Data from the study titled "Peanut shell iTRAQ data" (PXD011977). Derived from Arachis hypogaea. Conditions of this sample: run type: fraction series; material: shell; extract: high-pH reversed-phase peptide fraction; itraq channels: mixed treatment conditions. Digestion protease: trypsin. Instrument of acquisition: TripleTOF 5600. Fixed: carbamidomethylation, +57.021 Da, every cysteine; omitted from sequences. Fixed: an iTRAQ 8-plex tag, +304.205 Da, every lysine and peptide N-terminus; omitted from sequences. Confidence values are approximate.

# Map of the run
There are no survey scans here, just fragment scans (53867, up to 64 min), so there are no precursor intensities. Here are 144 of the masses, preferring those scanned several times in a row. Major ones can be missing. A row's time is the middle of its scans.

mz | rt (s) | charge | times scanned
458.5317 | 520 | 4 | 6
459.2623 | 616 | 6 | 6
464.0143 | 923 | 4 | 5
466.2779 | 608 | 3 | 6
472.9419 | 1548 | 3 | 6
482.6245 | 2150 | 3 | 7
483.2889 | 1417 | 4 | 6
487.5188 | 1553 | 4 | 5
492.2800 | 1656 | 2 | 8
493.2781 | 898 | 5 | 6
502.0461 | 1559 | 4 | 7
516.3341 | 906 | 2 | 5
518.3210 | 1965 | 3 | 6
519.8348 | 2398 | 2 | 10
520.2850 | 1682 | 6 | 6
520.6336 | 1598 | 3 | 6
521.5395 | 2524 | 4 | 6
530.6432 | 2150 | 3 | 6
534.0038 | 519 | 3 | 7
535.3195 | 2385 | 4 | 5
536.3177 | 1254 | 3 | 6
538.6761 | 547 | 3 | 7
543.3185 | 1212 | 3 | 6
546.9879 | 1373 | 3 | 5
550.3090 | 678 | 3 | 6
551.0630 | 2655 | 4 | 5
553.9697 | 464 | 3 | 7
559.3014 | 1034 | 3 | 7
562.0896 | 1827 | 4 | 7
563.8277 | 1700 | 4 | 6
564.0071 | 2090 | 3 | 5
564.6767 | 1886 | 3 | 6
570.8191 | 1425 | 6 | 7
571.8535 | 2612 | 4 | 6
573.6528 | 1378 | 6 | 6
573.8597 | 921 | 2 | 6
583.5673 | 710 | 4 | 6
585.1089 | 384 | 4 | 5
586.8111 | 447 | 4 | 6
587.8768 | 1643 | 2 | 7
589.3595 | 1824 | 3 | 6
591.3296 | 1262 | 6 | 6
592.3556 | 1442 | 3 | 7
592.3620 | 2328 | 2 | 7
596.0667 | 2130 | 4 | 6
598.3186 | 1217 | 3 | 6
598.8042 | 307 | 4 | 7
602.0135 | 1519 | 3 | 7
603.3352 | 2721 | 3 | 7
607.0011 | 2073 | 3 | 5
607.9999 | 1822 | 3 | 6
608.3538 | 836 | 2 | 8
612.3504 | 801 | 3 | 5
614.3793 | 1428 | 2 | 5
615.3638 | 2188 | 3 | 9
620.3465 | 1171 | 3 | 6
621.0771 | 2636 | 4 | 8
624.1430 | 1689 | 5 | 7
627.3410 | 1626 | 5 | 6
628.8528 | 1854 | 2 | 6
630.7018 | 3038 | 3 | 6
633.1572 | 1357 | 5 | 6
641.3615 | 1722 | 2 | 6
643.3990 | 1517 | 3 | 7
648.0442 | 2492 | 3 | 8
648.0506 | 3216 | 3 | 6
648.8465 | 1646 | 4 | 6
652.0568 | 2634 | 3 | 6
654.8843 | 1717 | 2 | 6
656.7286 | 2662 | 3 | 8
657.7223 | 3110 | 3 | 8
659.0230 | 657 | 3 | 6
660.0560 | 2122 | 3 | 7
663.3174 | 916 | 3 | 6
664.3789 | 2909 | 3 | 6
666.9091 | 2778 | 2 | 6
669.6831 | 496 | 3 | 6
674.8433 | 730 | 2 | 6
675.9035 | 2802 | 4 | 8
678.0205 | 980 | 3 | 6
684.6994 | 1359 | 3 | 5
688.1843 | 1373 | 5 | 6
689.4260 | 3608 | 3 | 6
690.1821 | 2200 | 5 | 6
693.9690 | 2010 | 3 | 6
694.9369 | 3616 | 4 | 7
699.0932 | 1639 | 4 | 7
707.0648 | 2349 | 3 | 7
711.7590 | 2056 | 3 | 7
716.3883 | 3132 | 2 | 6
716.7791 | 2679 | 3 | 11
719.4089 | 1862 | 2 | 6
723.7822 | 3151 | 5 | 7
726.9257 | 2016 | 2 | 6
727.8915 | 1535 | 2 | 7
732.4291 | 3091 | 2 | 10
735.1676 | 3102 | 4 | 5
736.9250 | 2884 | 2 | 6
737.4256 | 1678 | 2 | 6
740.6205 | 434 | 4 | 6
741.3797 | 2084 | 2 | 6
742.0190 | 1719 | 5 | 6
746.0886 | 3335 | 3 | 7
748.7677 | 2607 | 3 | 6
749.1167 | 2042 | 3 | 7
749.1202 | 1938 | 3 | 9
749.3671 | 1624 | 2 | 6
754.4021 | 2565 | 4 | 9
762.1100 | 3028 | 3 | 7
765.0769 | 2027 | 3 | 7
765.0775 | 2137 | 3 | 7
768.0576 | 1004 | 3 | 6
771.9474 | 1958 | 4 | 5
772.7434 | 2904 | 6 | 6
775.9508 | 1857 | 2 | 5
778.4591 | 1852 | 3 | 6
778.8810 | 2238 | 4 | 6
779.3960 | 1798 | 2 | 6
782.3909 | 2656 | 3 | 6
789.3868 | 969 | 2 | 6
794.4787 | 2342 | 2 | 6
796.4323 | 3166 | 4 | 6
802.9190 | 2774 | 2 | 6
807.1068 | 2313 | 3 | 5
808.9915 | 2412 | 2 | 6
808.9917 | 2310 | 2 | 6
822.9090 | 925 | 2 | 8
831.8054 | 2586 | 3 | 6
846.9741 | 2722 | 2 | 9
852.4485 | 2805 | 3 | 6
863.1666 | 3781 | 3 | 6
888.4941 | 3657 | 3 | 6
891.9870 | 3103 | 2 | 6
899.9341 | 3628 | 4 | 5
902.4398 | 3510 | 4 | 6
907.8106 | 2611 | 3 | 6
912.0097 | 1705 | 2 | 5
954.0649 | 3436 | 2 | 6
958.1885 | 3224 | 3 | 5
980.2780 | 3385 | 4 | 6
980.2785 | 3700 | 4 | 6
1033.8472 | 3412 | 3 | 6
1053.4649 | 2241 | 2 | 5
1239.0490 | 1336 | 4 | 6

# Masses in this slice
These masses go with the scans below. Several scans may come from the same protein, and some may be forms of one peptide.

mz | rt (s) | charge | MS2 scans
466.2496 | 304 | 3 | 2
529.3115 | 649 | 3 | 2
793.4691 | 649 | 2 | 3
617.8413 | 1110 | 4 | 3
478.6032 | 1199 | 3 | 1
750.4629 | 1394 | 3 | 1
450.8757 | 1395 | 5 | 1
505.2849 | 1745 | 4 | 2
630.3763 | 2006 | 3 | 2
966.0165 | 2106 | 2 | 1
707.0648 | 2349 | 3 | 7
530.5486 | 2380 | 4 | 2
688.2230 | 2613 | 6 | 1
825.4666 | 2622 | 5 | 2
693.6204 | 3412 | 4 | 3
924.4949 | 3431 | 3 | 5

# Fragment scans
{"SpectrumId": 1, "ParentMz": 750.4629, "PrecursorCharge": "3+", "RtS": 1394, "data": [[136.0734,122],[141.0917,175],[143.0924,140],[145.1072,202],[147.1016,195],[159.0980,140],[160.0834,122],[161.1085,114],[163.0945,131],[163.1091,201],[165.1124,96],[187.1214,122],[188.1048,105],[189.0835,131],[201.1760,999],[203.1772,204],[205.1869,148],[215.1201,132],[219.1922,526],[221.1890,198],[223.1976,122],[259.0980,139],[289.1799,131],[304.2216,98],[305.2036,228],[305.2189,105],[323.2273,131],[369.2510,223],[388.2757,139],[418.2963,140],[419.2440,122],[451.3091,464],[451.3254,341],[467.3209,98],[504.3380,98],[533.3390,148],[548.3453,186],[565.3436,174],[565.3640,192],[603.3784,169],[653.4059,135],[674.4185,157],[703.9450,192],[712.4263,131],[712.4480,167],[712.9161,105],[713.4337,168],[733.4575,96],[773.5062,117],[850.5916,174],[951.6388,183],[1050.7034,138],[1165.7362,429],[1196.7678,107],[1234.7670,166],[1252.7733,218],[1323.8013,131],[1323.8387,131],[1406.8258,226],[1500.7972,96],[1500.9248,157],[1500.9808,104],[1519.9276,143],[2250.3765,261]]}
Possible sequences:
1. KITVDSATLFNK [confident, 99%]
From: 1-deoxy-D-xylulose-5-phosphate reductoisomerase (Ahy_A01g001970, A0A445EQ23)
Ion assignments: 1165.7362: b5+, 1406.8258: b8-H2O+, 1252.7733: b6+, 565.3640: y2+, 951.6388: b3+, 850.5916: b2+, 1234.7670: b6-H2O+, 1519.9276: b9-H2O+, 1050.7034: b4+, 653.4059: b7-H2O++, 712.4263: y3+, 1323.8013: b7+, 467.3209: b3-H2O++

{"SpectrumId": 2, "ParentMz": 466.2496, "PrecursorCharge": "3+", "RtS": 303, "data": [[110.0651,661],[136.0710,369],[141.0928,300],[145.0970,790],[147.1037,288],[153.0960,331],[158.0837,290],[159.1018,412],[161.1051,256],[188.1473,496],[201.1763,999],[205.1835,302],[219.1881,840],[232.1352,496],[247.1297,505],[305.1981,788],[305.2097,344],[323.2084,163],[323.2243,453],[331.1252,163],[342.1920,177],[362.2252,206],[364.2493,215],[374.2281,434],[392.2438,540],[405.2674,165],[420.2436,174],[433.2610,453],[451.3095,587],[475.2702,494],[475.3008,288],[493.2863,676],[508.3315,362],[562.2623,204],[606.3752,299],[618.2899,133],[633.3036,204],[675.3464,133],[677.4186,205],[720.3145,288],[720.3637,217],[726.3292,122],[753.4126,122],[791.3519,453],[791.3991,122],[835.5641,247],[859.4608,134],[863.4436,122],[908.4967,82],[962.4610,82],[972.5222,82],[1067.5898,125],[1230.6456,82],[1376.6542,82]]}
Possible sequences:
1. STIASASQDGR [confident, 99%]
From: Phosphatidate cytidylyltransferase (Ahy_A07g031246, A0A445C3C3)
Ion assignments: 493.2863: b2+, 392.2438: b1+, 791.3519: y8+, 305.2097: intact tag, 606.3752: b3+, 720.3145: y7+, 364.2493: a1+, 677.4186: b4+, 562.2623: y5+, 633.3036: y6+

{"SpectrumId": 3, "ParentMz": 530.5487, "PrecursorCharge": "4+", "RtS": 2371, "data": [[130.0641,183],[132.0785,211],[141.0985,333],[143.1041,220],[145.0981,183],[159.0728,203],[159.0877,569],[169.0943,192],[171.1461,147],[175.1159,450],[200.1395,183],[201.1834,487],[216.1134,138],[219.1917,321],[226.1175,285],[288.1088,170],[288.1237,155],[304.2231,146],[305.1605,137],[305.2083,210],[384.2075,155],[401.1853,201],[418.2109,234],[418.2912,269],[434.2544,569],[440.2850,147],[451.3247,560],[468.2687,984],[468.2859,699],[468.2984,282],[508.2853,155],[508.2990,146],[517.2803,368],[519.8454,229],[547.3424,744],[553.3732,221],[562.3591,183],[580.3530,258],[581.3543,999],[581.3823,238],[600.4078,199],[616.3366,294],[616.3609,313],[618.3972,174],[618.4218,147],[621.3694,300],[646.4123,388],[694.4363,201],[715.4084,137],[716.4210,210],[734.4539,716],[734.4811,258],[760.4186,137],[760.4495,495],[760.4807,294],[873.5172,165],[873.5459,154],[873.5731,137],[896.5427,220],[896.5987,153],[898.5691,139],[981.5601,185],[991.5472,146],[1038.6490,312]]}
Possible sequences:
1. YIITGEFPAGWEK [confident, 99%]
From: transketolase (Ahy_B09g099515, A0A444XUY6)
Ion assignments: 581.3543: b2+, 468.2687: b1+, 159.0877: W immonium, 451.3247: y1+, 226.1175: internal-PAG, 580.3530: y2+, 553.3732: a2+, 305.2083: intact tag, 694.4363: b3+, 981.5601: b6+, 562.3591: y2-H2O+, 440.2850: a1+, 991.5472: y6+

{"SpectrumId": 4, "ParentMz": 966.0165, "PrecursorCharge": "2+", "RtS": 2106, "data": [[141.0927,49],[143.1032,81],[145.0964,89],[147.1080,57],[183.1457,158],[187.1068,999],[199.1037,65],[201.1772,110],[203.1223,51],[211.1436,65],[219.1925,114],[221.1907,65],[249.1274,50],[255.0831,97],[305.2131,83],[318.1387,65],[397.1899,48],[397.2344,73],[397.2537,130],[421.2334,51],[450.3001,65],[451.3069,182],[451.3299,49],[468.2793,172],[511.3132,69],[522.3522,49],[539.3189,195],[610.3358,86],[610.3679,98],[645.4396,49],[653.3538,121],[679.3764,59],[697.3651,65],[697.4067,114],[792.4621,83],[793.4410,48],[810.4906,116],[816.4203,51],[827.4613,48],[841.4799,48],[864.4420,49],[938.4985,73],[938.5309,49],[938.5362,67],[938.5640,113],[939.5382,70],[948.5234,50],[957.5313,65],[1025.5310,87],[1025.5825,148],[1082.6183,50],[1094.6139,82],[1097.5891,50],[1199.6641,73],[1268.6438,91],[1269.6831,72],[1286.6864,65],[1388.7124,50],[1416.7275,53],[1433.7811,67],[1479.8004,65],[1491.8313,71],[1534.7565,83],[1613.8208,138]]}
Possible sequences:
1. YAASLQSSSSFTPIPA [probable, 90%]
From: 1-deoxy-D-xylulose-5-phosphate reductoisomerase (Ahy_A01g001970, A0A445EQ23)
Ion assignments: 187.1068: y2+, 539.3189: b2+, 468.2793: b1+, 1025.5825: b7+, 1613.8208: b13-H2O+, 397.2537: y4+, 1268.6438: b10-H2O+, 305.2131: intact tag, 792.4621: b5-H2O+, 1534.7565: b12+, 511.3132: a2+, 1286.6864: b10+, 679.3764: b4-H2O+, 1416.7275: b11-NH3+, 938.5309: b6+

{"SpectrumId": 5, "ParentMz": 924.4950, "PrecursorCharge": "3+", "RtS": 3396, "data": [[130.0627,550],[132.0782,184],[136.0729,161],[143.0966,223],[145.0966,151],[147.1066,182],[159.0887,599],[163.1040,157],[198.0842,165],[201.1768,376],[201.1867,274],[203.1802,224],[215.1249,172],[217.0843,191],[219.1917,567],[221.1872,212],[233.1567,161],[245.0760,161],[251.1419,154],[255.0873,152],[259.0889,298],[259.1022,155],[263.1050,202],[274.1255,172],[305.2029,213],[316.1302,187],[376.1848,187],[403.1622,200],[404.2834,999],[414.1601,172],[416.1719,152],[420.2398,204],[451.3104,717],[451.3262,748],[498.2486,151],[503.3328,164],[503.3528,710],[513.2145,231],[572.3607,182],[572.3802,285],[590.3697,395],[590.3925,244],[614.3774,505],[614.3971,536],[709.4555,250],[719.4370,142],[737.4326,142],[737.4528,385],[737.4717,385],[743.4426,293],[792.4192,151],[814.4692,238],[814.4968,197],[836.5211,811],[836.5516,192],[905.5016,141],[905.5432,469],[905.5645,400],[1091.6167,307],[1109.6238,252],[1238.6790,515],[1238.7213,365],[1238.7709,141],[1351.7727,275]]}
Possible sequences:
1. VVSFVSWELFDEQSAEYK [probable, 95%]
From: transketolase (Ahy_B09g099515, A0A444XUY6)
Ion assignments: 404.2834: b1+, 836.5211: b5+, 451.3104: y1+, 503.3528: b2+, 1238.6790: b8+, 614.3774: y2+, 905.5432: b6-H2O+, 737.4528: b4+, 1091.6167: b7-H2O+, 743.4426: y3+, 572.3802: b3-H2O+, 1351.7727: b9+, 1109.6238: b7+, 709.4555: a4+, 590.3925: b3+, 814.4692: y4+, 403.1622: internal-SWE, 136.0729: Y immonium, 719.4370: b4-H2O+

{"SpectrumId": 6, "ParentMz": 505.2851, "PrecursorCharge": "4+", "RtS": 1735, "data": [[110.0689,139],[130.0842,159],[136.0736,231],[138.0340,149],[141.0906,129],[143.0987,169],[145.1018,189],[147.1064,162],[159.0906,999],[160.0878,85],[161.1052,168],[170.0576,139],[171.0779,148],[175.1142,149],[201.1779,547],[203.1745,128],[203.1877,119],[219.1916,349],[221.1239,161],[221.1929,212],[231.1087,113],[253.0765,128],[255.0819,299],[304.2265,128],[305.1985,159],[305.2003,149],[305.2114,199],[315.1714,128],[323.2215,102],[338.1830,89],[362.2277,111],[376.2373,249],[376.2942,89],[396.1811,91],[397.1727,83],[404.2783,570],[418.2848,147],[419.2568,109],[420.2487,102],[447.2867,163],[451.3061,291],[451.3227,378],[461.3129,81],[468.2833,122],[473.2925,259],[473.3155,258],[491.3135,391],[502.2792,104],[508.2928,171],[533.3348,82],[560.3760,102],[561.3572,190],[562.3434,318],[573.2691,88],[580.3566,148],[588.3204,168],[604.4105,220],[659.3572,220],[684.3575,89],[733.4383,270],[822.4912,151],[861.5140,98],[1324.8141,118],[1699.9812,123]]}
Possible sequences:
1. VSIEAGSTFGWQK [confident, 99%]
From: transketolase (Ahy_B09g099515, A0A444XUY6)
Ion assignments: 159.0906: W immonium, 404.2783: b1+, 491.3135: b2+, 451.3227: y1+, 562.3434: y2-NH3+, 733.4383: b4+, 604.4105: b3+, 822.4912: y4+, 861.5140: b6+, 376.2942: a1+

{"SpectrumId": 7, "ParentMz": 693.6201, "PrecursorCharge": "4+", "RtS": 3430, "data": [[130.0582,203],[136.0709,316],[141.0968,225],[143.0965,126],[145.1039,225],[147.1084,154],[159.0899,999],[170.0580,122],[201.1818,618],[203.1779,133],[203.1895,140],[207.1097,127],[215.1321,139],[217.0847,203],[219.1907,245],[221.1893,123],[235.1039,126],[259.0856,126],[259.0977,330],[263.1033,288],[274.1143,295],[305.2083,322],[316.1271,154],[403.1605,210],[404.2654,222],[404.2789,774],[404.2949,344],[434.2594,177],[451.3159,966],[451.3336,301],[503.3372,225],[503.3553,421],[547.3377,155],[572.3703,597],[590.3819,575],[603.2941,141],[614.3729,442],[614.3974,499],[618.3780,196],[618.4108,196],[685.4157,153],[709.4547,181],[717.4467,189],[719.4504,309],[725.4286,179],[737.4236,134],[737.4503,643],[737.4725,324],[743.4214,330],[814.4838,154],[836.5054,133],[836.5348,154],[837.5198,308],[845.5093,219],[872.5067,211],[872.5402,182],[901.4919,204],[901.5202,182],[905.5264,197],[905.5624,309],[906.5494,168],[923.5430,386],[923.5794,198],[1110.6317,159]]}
Same neutral mass as scan 5, in a different charge state. Recurring here: that scan's b1+, b2+, b3+, b4+, b5+, y1+ and y2+.
Possible sequences:
1. VVSFVSWELFDEQSAEYK [probable, 95%]
From: transketolase (Ahy_B09g099515, A0A444XUY6)
Ion assignments: 159.0899: W immonium, 451.3159: y1+, 404.2789: b1+, 737.4503: b4+, 572.3703: b3-H2O+, 590.3819: b3+, 614.3729: y2+, 503.3553: b2+, 923.5430: b6+, 743.4214: y3+, 719.4504: b4-H2O+, 403.1605: internal-SWE, 901.4919: y5+, 905.5264: b6-H2O+, 709.4547: a4+, 836.5054: b5+

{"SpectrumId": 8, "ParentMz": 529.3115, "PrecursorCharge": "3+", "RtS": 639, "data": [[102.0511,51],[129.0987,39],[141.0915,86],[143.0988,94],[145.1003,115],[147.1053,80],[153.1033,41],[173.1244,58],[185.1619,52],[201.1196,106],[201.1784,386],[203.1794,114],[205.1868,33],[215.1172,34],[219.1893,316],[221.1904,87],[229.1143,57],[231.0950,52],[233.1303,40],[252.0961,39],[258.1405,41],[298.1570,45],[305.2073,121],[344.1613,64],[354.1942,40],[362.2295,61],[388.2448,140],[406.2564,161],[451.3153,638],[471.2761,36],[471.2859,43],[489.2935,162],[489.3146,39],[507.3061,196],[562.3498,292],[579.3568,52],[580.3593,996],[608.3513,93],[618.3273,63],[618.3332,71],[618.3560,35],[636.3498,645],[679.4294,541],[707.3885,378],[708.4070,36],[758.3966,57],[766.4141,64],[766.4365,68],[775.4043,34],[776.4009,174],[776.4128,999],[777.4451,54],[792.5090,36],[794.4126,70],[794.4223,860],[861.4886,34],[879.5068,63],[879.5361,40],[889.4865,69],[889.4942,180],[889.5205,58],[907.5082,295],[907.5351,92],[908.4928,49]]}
Possible sequences:
1. TTEASLVEK [confident, 99%]
From: transketolase (Ahy_B09g099515, A0A444XUY6)
Ion assignments: 776.4128: b5-H2O+, 580.3593: y2+, 794.4223: b5+, 636.3498: b3+, 451.3153: y1+, 679.4294: y3+, 707.3885: b4+, 907.5082: b6+, 562.3498: y2-H2O+, 507.3061: b2+, 889.4942: b6-H2O+, 489.2935: b2-H2O+, 406.2564: b1+, 388.2448: y4-NH3++, 608.3513: a3+, 618.3332: b3-H2O+, 879.5068: a6+, 231.0950: internal-TE, 879.5361: y5+, 792.5090: y4+

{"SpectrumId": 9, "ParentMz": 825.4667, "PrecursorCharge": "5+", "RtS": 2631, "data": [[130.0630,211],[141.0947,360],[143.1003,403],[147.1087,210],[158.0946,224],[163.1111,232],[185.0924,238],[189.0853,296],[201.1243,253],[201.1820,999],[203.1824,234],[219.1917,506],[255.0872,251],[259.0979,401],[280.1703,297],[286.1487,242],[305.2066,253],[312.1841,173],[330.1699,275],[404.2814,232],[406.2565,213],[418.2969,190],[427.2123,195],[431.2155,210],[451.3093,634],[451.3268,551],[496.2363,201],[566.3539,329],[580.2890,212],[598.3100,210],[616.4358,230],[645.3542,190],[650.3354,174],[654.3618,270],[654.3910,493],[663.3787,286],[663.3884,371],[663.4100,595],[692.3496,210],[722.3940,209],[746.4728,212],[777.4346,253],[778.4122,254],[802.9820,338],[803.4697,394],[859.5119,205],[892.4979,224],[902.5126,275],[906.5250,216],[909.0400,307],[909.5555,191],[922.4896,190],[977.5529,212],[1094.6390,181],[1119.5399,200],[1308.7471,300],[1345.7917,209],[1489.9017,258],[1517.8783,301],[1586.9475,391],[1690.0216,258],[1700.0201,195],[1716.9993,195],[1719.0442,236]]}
Possible sequences:
1. TWEGPKPISIVGSTGSIGTQTLDIVAENPDK [probable, 90%]
From: 1-deoxy-D-xylulose-5-phosphate reductoisomerase (Ahy_A01g001970, A0A445EQ23)
Ion assignments: 451.3268: y1+, 654.3910: b6++, 663.3884: y3+, 802.9820: b9++, 566.3539: y2+, 909.0400: b11++, 1517.8783: b8+, 330.1699: internal-TLD, 1489.9017: a8+, 778.4122: b4+, 777.4346: y4+, 406.2565: b1+, 859.5119: b10++, 1700.0201: b10-H2O+

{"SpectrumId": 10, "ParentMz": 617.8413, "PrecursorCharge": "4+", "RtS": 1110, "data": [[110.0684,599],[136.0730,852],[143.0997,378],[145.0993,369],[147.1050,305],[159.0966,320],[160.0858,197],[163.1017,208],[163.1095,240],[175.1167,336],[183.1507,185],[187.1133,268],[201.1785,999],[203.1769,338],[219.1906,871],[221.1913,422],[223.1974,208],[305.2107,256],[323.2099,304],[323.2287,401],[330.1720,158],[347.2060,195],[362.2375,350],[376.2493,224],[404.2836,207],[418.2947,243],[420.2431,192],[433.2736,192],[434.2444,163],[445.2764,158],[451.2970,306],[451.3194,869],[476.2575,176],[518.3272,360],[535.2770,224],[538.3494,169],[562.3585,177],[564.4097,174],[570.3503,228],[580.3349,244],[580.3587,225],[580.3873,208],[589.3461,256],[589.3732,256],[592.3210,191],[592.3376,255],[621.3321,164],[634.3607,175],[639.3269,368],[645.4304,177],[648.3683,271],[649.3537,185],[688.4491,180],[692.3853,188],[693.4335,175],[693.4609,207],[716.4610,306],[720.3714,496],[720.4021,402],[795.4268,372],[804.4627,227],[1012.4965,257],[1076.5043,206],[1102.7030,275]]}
Possible sequences:
1. VVTEEVPTDMEALVAEK [possible, 60%]
2. something else [possible, 40%]
From: Elongation factor G, mitochondrial (Ahy_A06g030071, A0A445CV40), if the peptide is right
Ion assignments: 451.3194: y1+, 795.4268: y12-NH3++, 305.2107: intact tag, 580.3587: y2+, 404.2836: b1+, 562.3585: y2-H2O+, 634.3607: y3-NH3+

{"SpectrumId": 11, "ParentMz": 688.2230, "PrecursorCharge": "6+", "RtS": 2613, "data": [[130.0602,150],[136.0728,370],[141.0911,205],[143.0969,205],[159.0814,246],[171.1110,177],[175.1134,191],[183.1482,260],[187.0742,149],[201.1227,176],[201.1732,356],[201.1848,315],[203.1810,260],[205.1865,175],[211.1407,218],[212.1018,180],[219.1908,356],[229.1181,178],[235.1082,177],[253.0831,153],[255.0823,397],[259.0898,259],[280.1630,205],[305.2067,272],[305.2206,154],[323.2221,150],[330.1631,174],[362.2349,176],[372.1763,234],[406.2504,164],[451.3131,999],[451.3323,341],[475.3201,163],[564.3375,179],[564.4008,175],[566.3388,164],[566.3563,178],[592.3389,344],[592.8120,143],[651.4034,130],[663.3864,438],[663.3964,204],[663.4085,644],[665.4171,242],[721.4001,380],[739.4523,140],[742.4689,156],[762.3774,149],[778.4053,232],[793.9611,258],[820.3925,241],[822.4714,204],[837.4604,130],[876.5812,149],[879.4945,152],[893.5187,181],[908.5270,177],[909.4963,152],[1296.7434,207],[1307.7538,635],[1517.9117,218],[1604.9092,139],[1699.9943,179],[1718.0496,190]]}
Possible sequences:
1. TWEGPKPISIVGSTGSIGTQTLDIVAENPDK at M+1 [likely, 75%]
2. TWEGPKPISIVGSTGSIGTQTLDIVAEN(deam)PDK [unlikely, 10%]
3. something else [unlikely, 15%]
A deamidated peptide is hard to tell from a heavier isotope of the unmodified one.
From: 1-deoxy-D-xylulose-5-phosphate reductoisomerase (Ahy_A01g001970, A0A445EQ23)
Ion assignments (best match): 451.3131: y1+, 1307.7538: b6+, 592.3389: b2+, 793.9611: b9-H2O++, 778.4053: b4+, 1517.9117: b8+, 663.3964: y3+, 564.3375: a2+, 1699.9943: b10-H2O+, 330.1631: internal-TLD, 566.3388: y2+, 1604.9092: b9+

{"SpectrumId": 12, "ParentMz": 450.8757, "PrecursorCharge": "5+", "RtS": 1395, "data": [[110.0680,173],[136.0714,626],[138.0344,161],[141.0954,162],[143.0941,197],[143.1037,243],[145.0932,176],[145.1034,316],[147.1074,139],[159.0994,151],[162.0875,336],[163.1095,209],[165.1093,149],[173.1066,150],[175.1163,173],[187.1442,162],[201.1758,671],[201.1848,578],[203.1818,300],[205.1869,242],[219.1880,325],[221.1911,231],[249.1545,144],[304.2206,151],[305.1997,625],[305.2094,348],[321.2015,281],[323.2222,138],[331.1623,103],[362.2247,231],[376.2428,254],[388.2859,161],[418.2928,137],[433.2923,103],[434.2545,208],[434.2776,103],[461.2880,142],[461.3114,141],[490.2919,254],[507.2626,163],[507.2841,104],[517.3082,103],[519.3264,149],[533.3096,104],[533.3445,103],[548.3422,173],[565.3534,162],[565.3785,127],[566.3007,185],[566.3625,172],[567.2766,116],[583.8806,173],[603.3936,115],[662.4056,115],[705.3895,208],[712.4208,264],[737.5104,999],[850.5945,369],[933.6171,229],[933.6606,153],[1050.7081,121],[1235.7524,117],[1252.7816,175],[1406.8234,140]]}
Possible sequences:
1. KITVDSATLFNK at M+1 [confident, 98%]
From: 1-deoxy-D-xylulose-5-phosphate reductoisomerase (Ahy_A01g001970, A0A445EQ23)
Ion assignments: 737.5104: b1+, 850.5945: b2+, 305.2094: intact tag, 712.4208: y3+, 490.2919: y6-H2O++, 565.3534: y2+, 1050.7081: b4+, 662.4056: b7++

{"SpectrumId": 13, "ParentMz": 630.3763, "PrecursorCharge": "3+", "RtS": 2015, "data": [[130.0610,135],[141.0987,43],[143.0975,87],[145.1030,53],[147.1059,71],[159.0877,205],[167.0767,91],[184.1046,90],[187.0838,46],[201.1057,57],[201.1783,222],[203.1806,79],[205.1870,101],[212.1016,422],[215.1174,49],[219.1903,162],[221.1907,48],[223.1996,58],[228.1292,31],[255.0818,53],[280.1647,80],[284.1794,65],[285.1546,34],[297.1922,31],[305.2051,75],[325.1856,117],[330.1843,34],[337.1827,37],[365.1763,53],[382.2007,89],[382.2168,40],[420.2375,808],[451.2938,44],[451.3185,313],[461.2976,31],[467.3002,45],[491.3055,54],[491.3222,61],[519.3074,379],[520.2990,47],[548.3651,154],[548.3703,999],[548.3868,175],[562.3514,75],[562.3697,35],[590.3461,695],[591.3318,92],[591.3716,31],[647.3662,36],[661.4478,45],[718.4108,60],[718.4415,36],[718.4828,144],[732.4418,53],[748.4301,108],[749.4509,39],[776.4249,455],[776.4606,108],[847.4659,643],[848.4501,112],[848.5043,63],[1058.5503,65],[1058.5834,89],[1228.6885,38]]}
Possible sequences:
1. DVAWAPNLGLPK [confident, 99%]
From: Phosphatidate cytidylyltransferase (Ahy_A07g031246, A0A445C3C3)
Ion assignments: 548.3703: y2+, 420.2375: b1+, 590.3461: b3+, 847.4659: b5+, 776.4249: b4+, 212.1016: internal-PN, 519.3074: b2+, 451.3185: y1+, 718.4828: y4+, 325.1856: internal-PNL, 748.4301: a4+, 562.3514: a3+, 1058.5503: b7+, 491.3055: a2+, 661.4478: y3+, 285.1546: internal-NLG

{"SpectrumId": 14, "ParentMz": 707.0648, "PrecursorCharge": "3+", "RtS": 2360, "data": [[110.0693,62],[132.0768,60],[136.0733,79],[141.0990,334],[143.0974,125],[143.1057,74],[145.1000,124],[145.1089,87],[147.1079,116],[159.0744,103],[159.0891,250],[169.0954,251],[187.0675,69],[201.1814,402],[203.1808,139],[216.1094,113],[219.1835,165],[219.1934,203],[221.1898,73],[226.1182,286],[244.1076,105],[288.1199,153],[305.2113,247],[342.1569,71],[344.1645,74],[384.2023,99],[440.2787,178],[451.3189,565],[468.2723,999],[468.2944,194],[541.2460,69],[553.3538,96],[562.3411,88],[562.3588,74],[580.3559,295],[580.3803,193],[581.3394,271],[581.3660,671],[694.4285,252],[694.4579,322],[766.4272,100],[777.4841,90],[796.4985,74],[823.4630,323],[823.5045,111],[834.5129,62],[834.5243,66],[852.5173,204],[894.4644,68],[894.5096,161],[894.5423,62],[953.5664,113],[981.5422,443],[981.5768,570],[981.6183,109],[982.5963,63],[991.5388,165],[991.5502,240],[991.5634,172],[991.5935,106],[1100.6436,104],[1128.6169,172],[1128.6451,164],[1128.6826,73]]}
The same neutral mass as scan 3, in a different charge state and at about the same time. Recurring here: that scan's b1+, b2+, b6+, y1+, y2+ and y6+.
Possible sequences:
1. YIITGEFPAGWEK [confident, 99%]
From: transketolase (Ahy_B09g099515, A0A444XUY6)
Ion assignments: 468.2723: b1+, 581.3660: b2+, 451.3189: y1+, 981.5422: b6+, 823.4630: y4+, 694.4579: b3+, 580.3559: y2+, 226.1182: internal-PAG, 169.0954: internal-PA, 159.0891: W immonium, 305.2113: intact tag, 991.5502: y6+, 852.5173: b5+, 440.2787: a1+, 1128.6169: b7+, 894.5096: y5+, 288.1199: internal-TGE, 953.5664: a6+, 244.1076: internal-GW, 766.4272: y3+, 777.4841: b4-H2O+, 136.0733: Y immonium, 562.3588: y2-H2O+, 834.5129: b5-H2O+

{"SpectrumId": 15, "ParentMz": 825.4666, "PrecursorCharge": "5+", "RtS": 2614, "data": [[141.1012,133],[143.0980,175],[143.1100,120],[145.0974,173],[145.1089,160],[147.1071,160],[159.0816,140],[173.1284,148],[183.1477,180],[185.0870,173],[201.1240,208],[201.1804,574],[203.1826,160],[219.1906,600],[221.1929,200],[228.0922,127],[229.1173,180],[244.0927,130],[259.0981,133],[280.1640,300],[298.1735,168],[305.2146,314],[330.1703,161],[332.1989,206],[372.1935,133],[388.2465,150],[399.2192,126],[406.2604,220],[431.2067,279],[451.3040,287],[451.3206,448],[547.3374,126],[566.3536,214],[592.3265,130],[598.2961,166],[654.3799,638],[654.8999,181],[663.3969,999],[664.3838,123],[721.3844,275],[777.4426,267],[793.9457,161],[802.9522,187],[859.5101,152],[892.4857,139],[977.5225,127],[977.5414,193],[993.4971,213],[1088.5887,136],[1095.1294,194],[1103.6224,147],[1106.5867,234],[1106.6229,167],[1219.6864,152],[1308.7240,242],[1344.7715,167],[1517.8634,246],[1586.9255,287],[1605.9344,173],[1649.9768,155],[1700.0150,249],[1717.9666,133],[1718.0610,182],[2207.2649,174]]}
The same precursor as scan 9 and at about the same time. Recurring here: scan 9's b1+, b6++, b10++, y1+, y2+, y3+ and y4+.
Possible sequences:
1. TWEGPKPISIVGSTGSIGTQTLDIVAENPDK [probable, 90%]
From: 1-deoxy-D-xylulose-5-phosphate reductoisomerase (Ahy_A01g001970, A0A445EQ23)
Ion assignments: 663.3969: y3+, 654.3799: b6++, 451.3206: y1+, 305.2146: intact tag, 1586.9255: b9-H2O+, 721.3844: b3+, 777.4426: y4+, 1700.0150: b10-H2O+, 406.2604: b1+, 566.3536: y2+, 332.1989: y3++, 802.9522: b9++, 793.9457: b9-H2O++, 859.5101: b10++, 1103.6224: b16++, 977.5225: y6+

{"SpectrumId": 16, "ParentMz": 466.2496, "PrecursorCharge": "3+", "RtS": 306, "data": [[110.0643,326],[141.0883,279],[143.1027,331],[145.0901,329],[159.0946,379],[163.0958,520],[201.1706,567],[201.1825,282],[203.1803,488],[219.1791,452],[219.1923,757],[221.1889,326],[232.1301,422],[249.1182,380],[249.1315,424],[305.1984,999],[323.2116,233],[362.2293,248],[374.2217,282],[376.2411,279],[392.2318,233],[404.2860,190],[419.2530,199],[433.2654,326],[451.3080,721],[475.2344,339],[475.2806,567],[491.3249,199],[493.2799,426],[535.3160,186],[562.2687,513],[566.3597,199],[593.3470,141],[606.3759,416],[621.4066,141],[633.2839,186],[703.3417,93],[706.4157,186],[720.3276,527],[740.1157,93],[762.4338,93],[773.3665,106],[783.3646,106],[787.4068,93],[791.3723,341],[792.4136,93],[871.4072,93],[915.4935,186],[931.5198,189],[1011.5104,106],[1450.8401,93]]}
The same precursor as scan 2 and at about the same time. Recurring here: scan 2's b3+, y5+ and y7+.
Possible sequences:
1. STIASASQDGR [confident, 98%]
From: Phosphatidate cytidylyltransferase (Ahy_A07g031246, A0A445C3C3)
Ion assignments: 475.2806: b2-H2O+, 720.3276: y7+, 562.2687: y5+, 606.3759: b3+, 791.3723: y8+, 475.2344: y4+, 633.2839: y6+, 773.3665: y8-H2O+

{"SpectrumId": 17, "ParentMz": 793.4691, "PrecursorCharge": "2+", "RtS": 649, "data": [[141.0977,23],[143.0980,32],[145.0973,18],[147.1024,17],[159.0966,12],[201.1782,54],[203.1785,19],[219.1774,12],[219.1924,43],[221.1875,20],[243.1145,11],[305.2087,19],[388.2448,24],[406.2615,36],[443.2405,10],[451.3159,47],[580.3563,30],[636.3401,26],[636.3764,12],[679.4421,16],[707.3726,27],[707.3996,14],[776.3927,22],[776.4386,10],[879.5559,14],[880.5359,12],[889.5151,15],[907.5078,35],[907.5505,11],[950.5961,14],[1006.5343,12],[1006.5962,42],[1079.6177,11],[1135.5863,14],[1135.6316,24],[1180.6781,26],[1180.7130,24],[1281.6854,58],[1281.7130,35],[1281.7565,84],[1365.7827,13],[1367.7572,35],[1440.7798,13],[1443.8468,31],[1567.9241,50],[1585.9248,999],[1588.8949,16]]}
The same neutral mass as scan 8, at another charge and at about the same time. The peaks in common include scan 8's b1+, b3+, b4+, b6+, y1+, y2+, y3+ and y5+.
Possible sequences:
1. TTEASLVEK [probable, 90%]
From: transketolase (Ahy_B09g099515, A0A444XUY6)
Ion assignments: 1585.9248: precursor+, 451.3159: y1+, 406.2615: b1+, 907.5078: b6+, 580.3563: y2+, 636.3401: b3+, 1180.6781: y8+, 1135.6316: b8+, 388.2448: y4-NH3++, 679.4421: y3+, 950.5961: y6+, 707.3996: b4+, 879.5559: y5+, 1079.6177: y7+

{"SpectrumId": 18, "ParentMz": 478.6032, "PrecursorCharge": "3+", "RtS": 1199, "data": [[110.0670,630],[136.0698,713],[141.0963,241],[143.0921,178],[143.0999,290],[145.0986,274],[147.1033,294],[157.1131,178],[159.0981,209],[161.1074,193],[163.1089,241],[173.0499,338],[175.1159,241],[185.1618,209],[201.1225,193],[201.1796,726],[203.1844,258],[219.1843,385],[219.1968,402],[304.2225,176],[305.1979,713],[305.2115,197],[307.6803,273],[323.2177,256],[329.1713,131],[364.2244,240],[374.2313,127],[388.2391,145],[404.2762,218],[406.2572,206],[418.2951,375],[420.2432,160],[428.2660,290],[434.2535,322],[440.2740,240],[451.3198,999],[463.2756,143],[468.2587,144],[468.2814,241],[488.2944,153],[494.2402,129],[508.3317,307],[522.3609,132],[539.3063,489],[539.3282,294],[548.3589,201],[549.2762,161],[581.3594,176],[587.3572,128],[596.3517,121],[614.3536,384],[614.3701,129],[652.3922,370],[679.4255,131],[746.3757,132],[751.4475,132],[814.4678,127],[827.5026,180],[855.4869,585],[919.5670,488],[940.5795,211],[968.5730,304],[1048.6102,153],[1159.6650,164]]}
Possible sequences: not identified

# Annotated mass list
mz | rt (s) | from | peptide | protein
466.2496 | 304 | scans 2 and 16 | STIASASQDGR | Phosphatidate cytidylyltransferase (A0A445C3C3)
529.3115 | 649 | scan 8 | TTEASLVEK | transketolase (A0A444XUY6)
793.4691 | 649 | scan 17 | TTEASLVEK | transketolase (A0A444XUY6)
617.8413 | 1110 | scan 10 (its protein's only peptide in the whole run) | VVTEEVPTDMEALVAEK (uncertain) | Elongation factor G, mitochondrial (A0A445CV40), if the peptide is right (rests on one peptide)
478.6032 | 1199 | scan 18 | unknown | -
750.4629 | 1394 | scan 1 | KITVDSATLFNK | 1-deoxy-D-xylulose-5-phosphate reductoisomerase (A0A445EQ23)
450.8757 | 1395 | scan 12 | KITVDSATLFNK at M+1 | 1-deoxy-D-xylulose-5-phosphate reductoisomerase (A0A445EQ23)
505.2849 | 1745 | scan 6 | VSIEAGSTFGWQK | transketolase (A0A444XUY6)
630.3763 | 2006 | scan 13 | DVAWAPNLGLPK | Phosphatidate cytidylyltransferase (A0A445C3C3)
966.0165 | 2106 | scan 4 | YAASLQSSSSFTPIPA | 1-deoxy-D-xylulose-5-phosphate reductoisomerase (A0A445EQ23)
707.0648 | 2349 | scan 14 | YIITGEFPAGWEK | transketolase (A0A444XUY6)
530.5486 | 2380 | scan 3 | YIITGEFPAGWEK | transketolase (A0A444XUY6)
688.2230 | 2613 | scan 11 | TWEGPKPISIVGSTGSIGTQTLDIVAENPDK at M+1 (uncertain) | 1-deoxy-D-xylulose-5-phosphate reductoisomerase (A0A445EQ23)
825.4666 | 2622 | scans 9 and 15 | TWEGPKPISIVGSTGSIGTQTLDIVAENPDK | 1-deoxy-D-xylulose-5-phosphate reductoisomerase (A0A445EQ23)
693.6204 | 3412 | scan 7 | VVSFVSWELFDEQSAEYK | transketolase (A0A444XUY6)
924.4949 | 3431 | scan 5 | VVSFVSWELFDEQSAEYK | transketolase (A0A444XUY6)

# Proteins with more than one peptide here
- Scans 1, 4, 9, 11, 12 and 15: 3 peptides of 1-deoxy-D-xylulose-5-phosphate reductoisomerase (Ahy_A01g001970, A0A445EQ23). These scans cover residues 72-102, 282-293 and 458-473 of its 473 residues.
- Scans 2, 13 and 16: 2 peptides of Phosphatidate cytidylyltransferase (Ahy_A07g031246, A0A445C3C3). These scans cover residues 581-603 of its 678 residues.
- Scans 3, 5, 6, 7, 8, 14 and 17: 4 peptides of transketolase (Ahy_B09g099515, A0A444XUY6). These scans cover residues 95-103, 427-439, 678-695 and 707-719 of its 761 residues.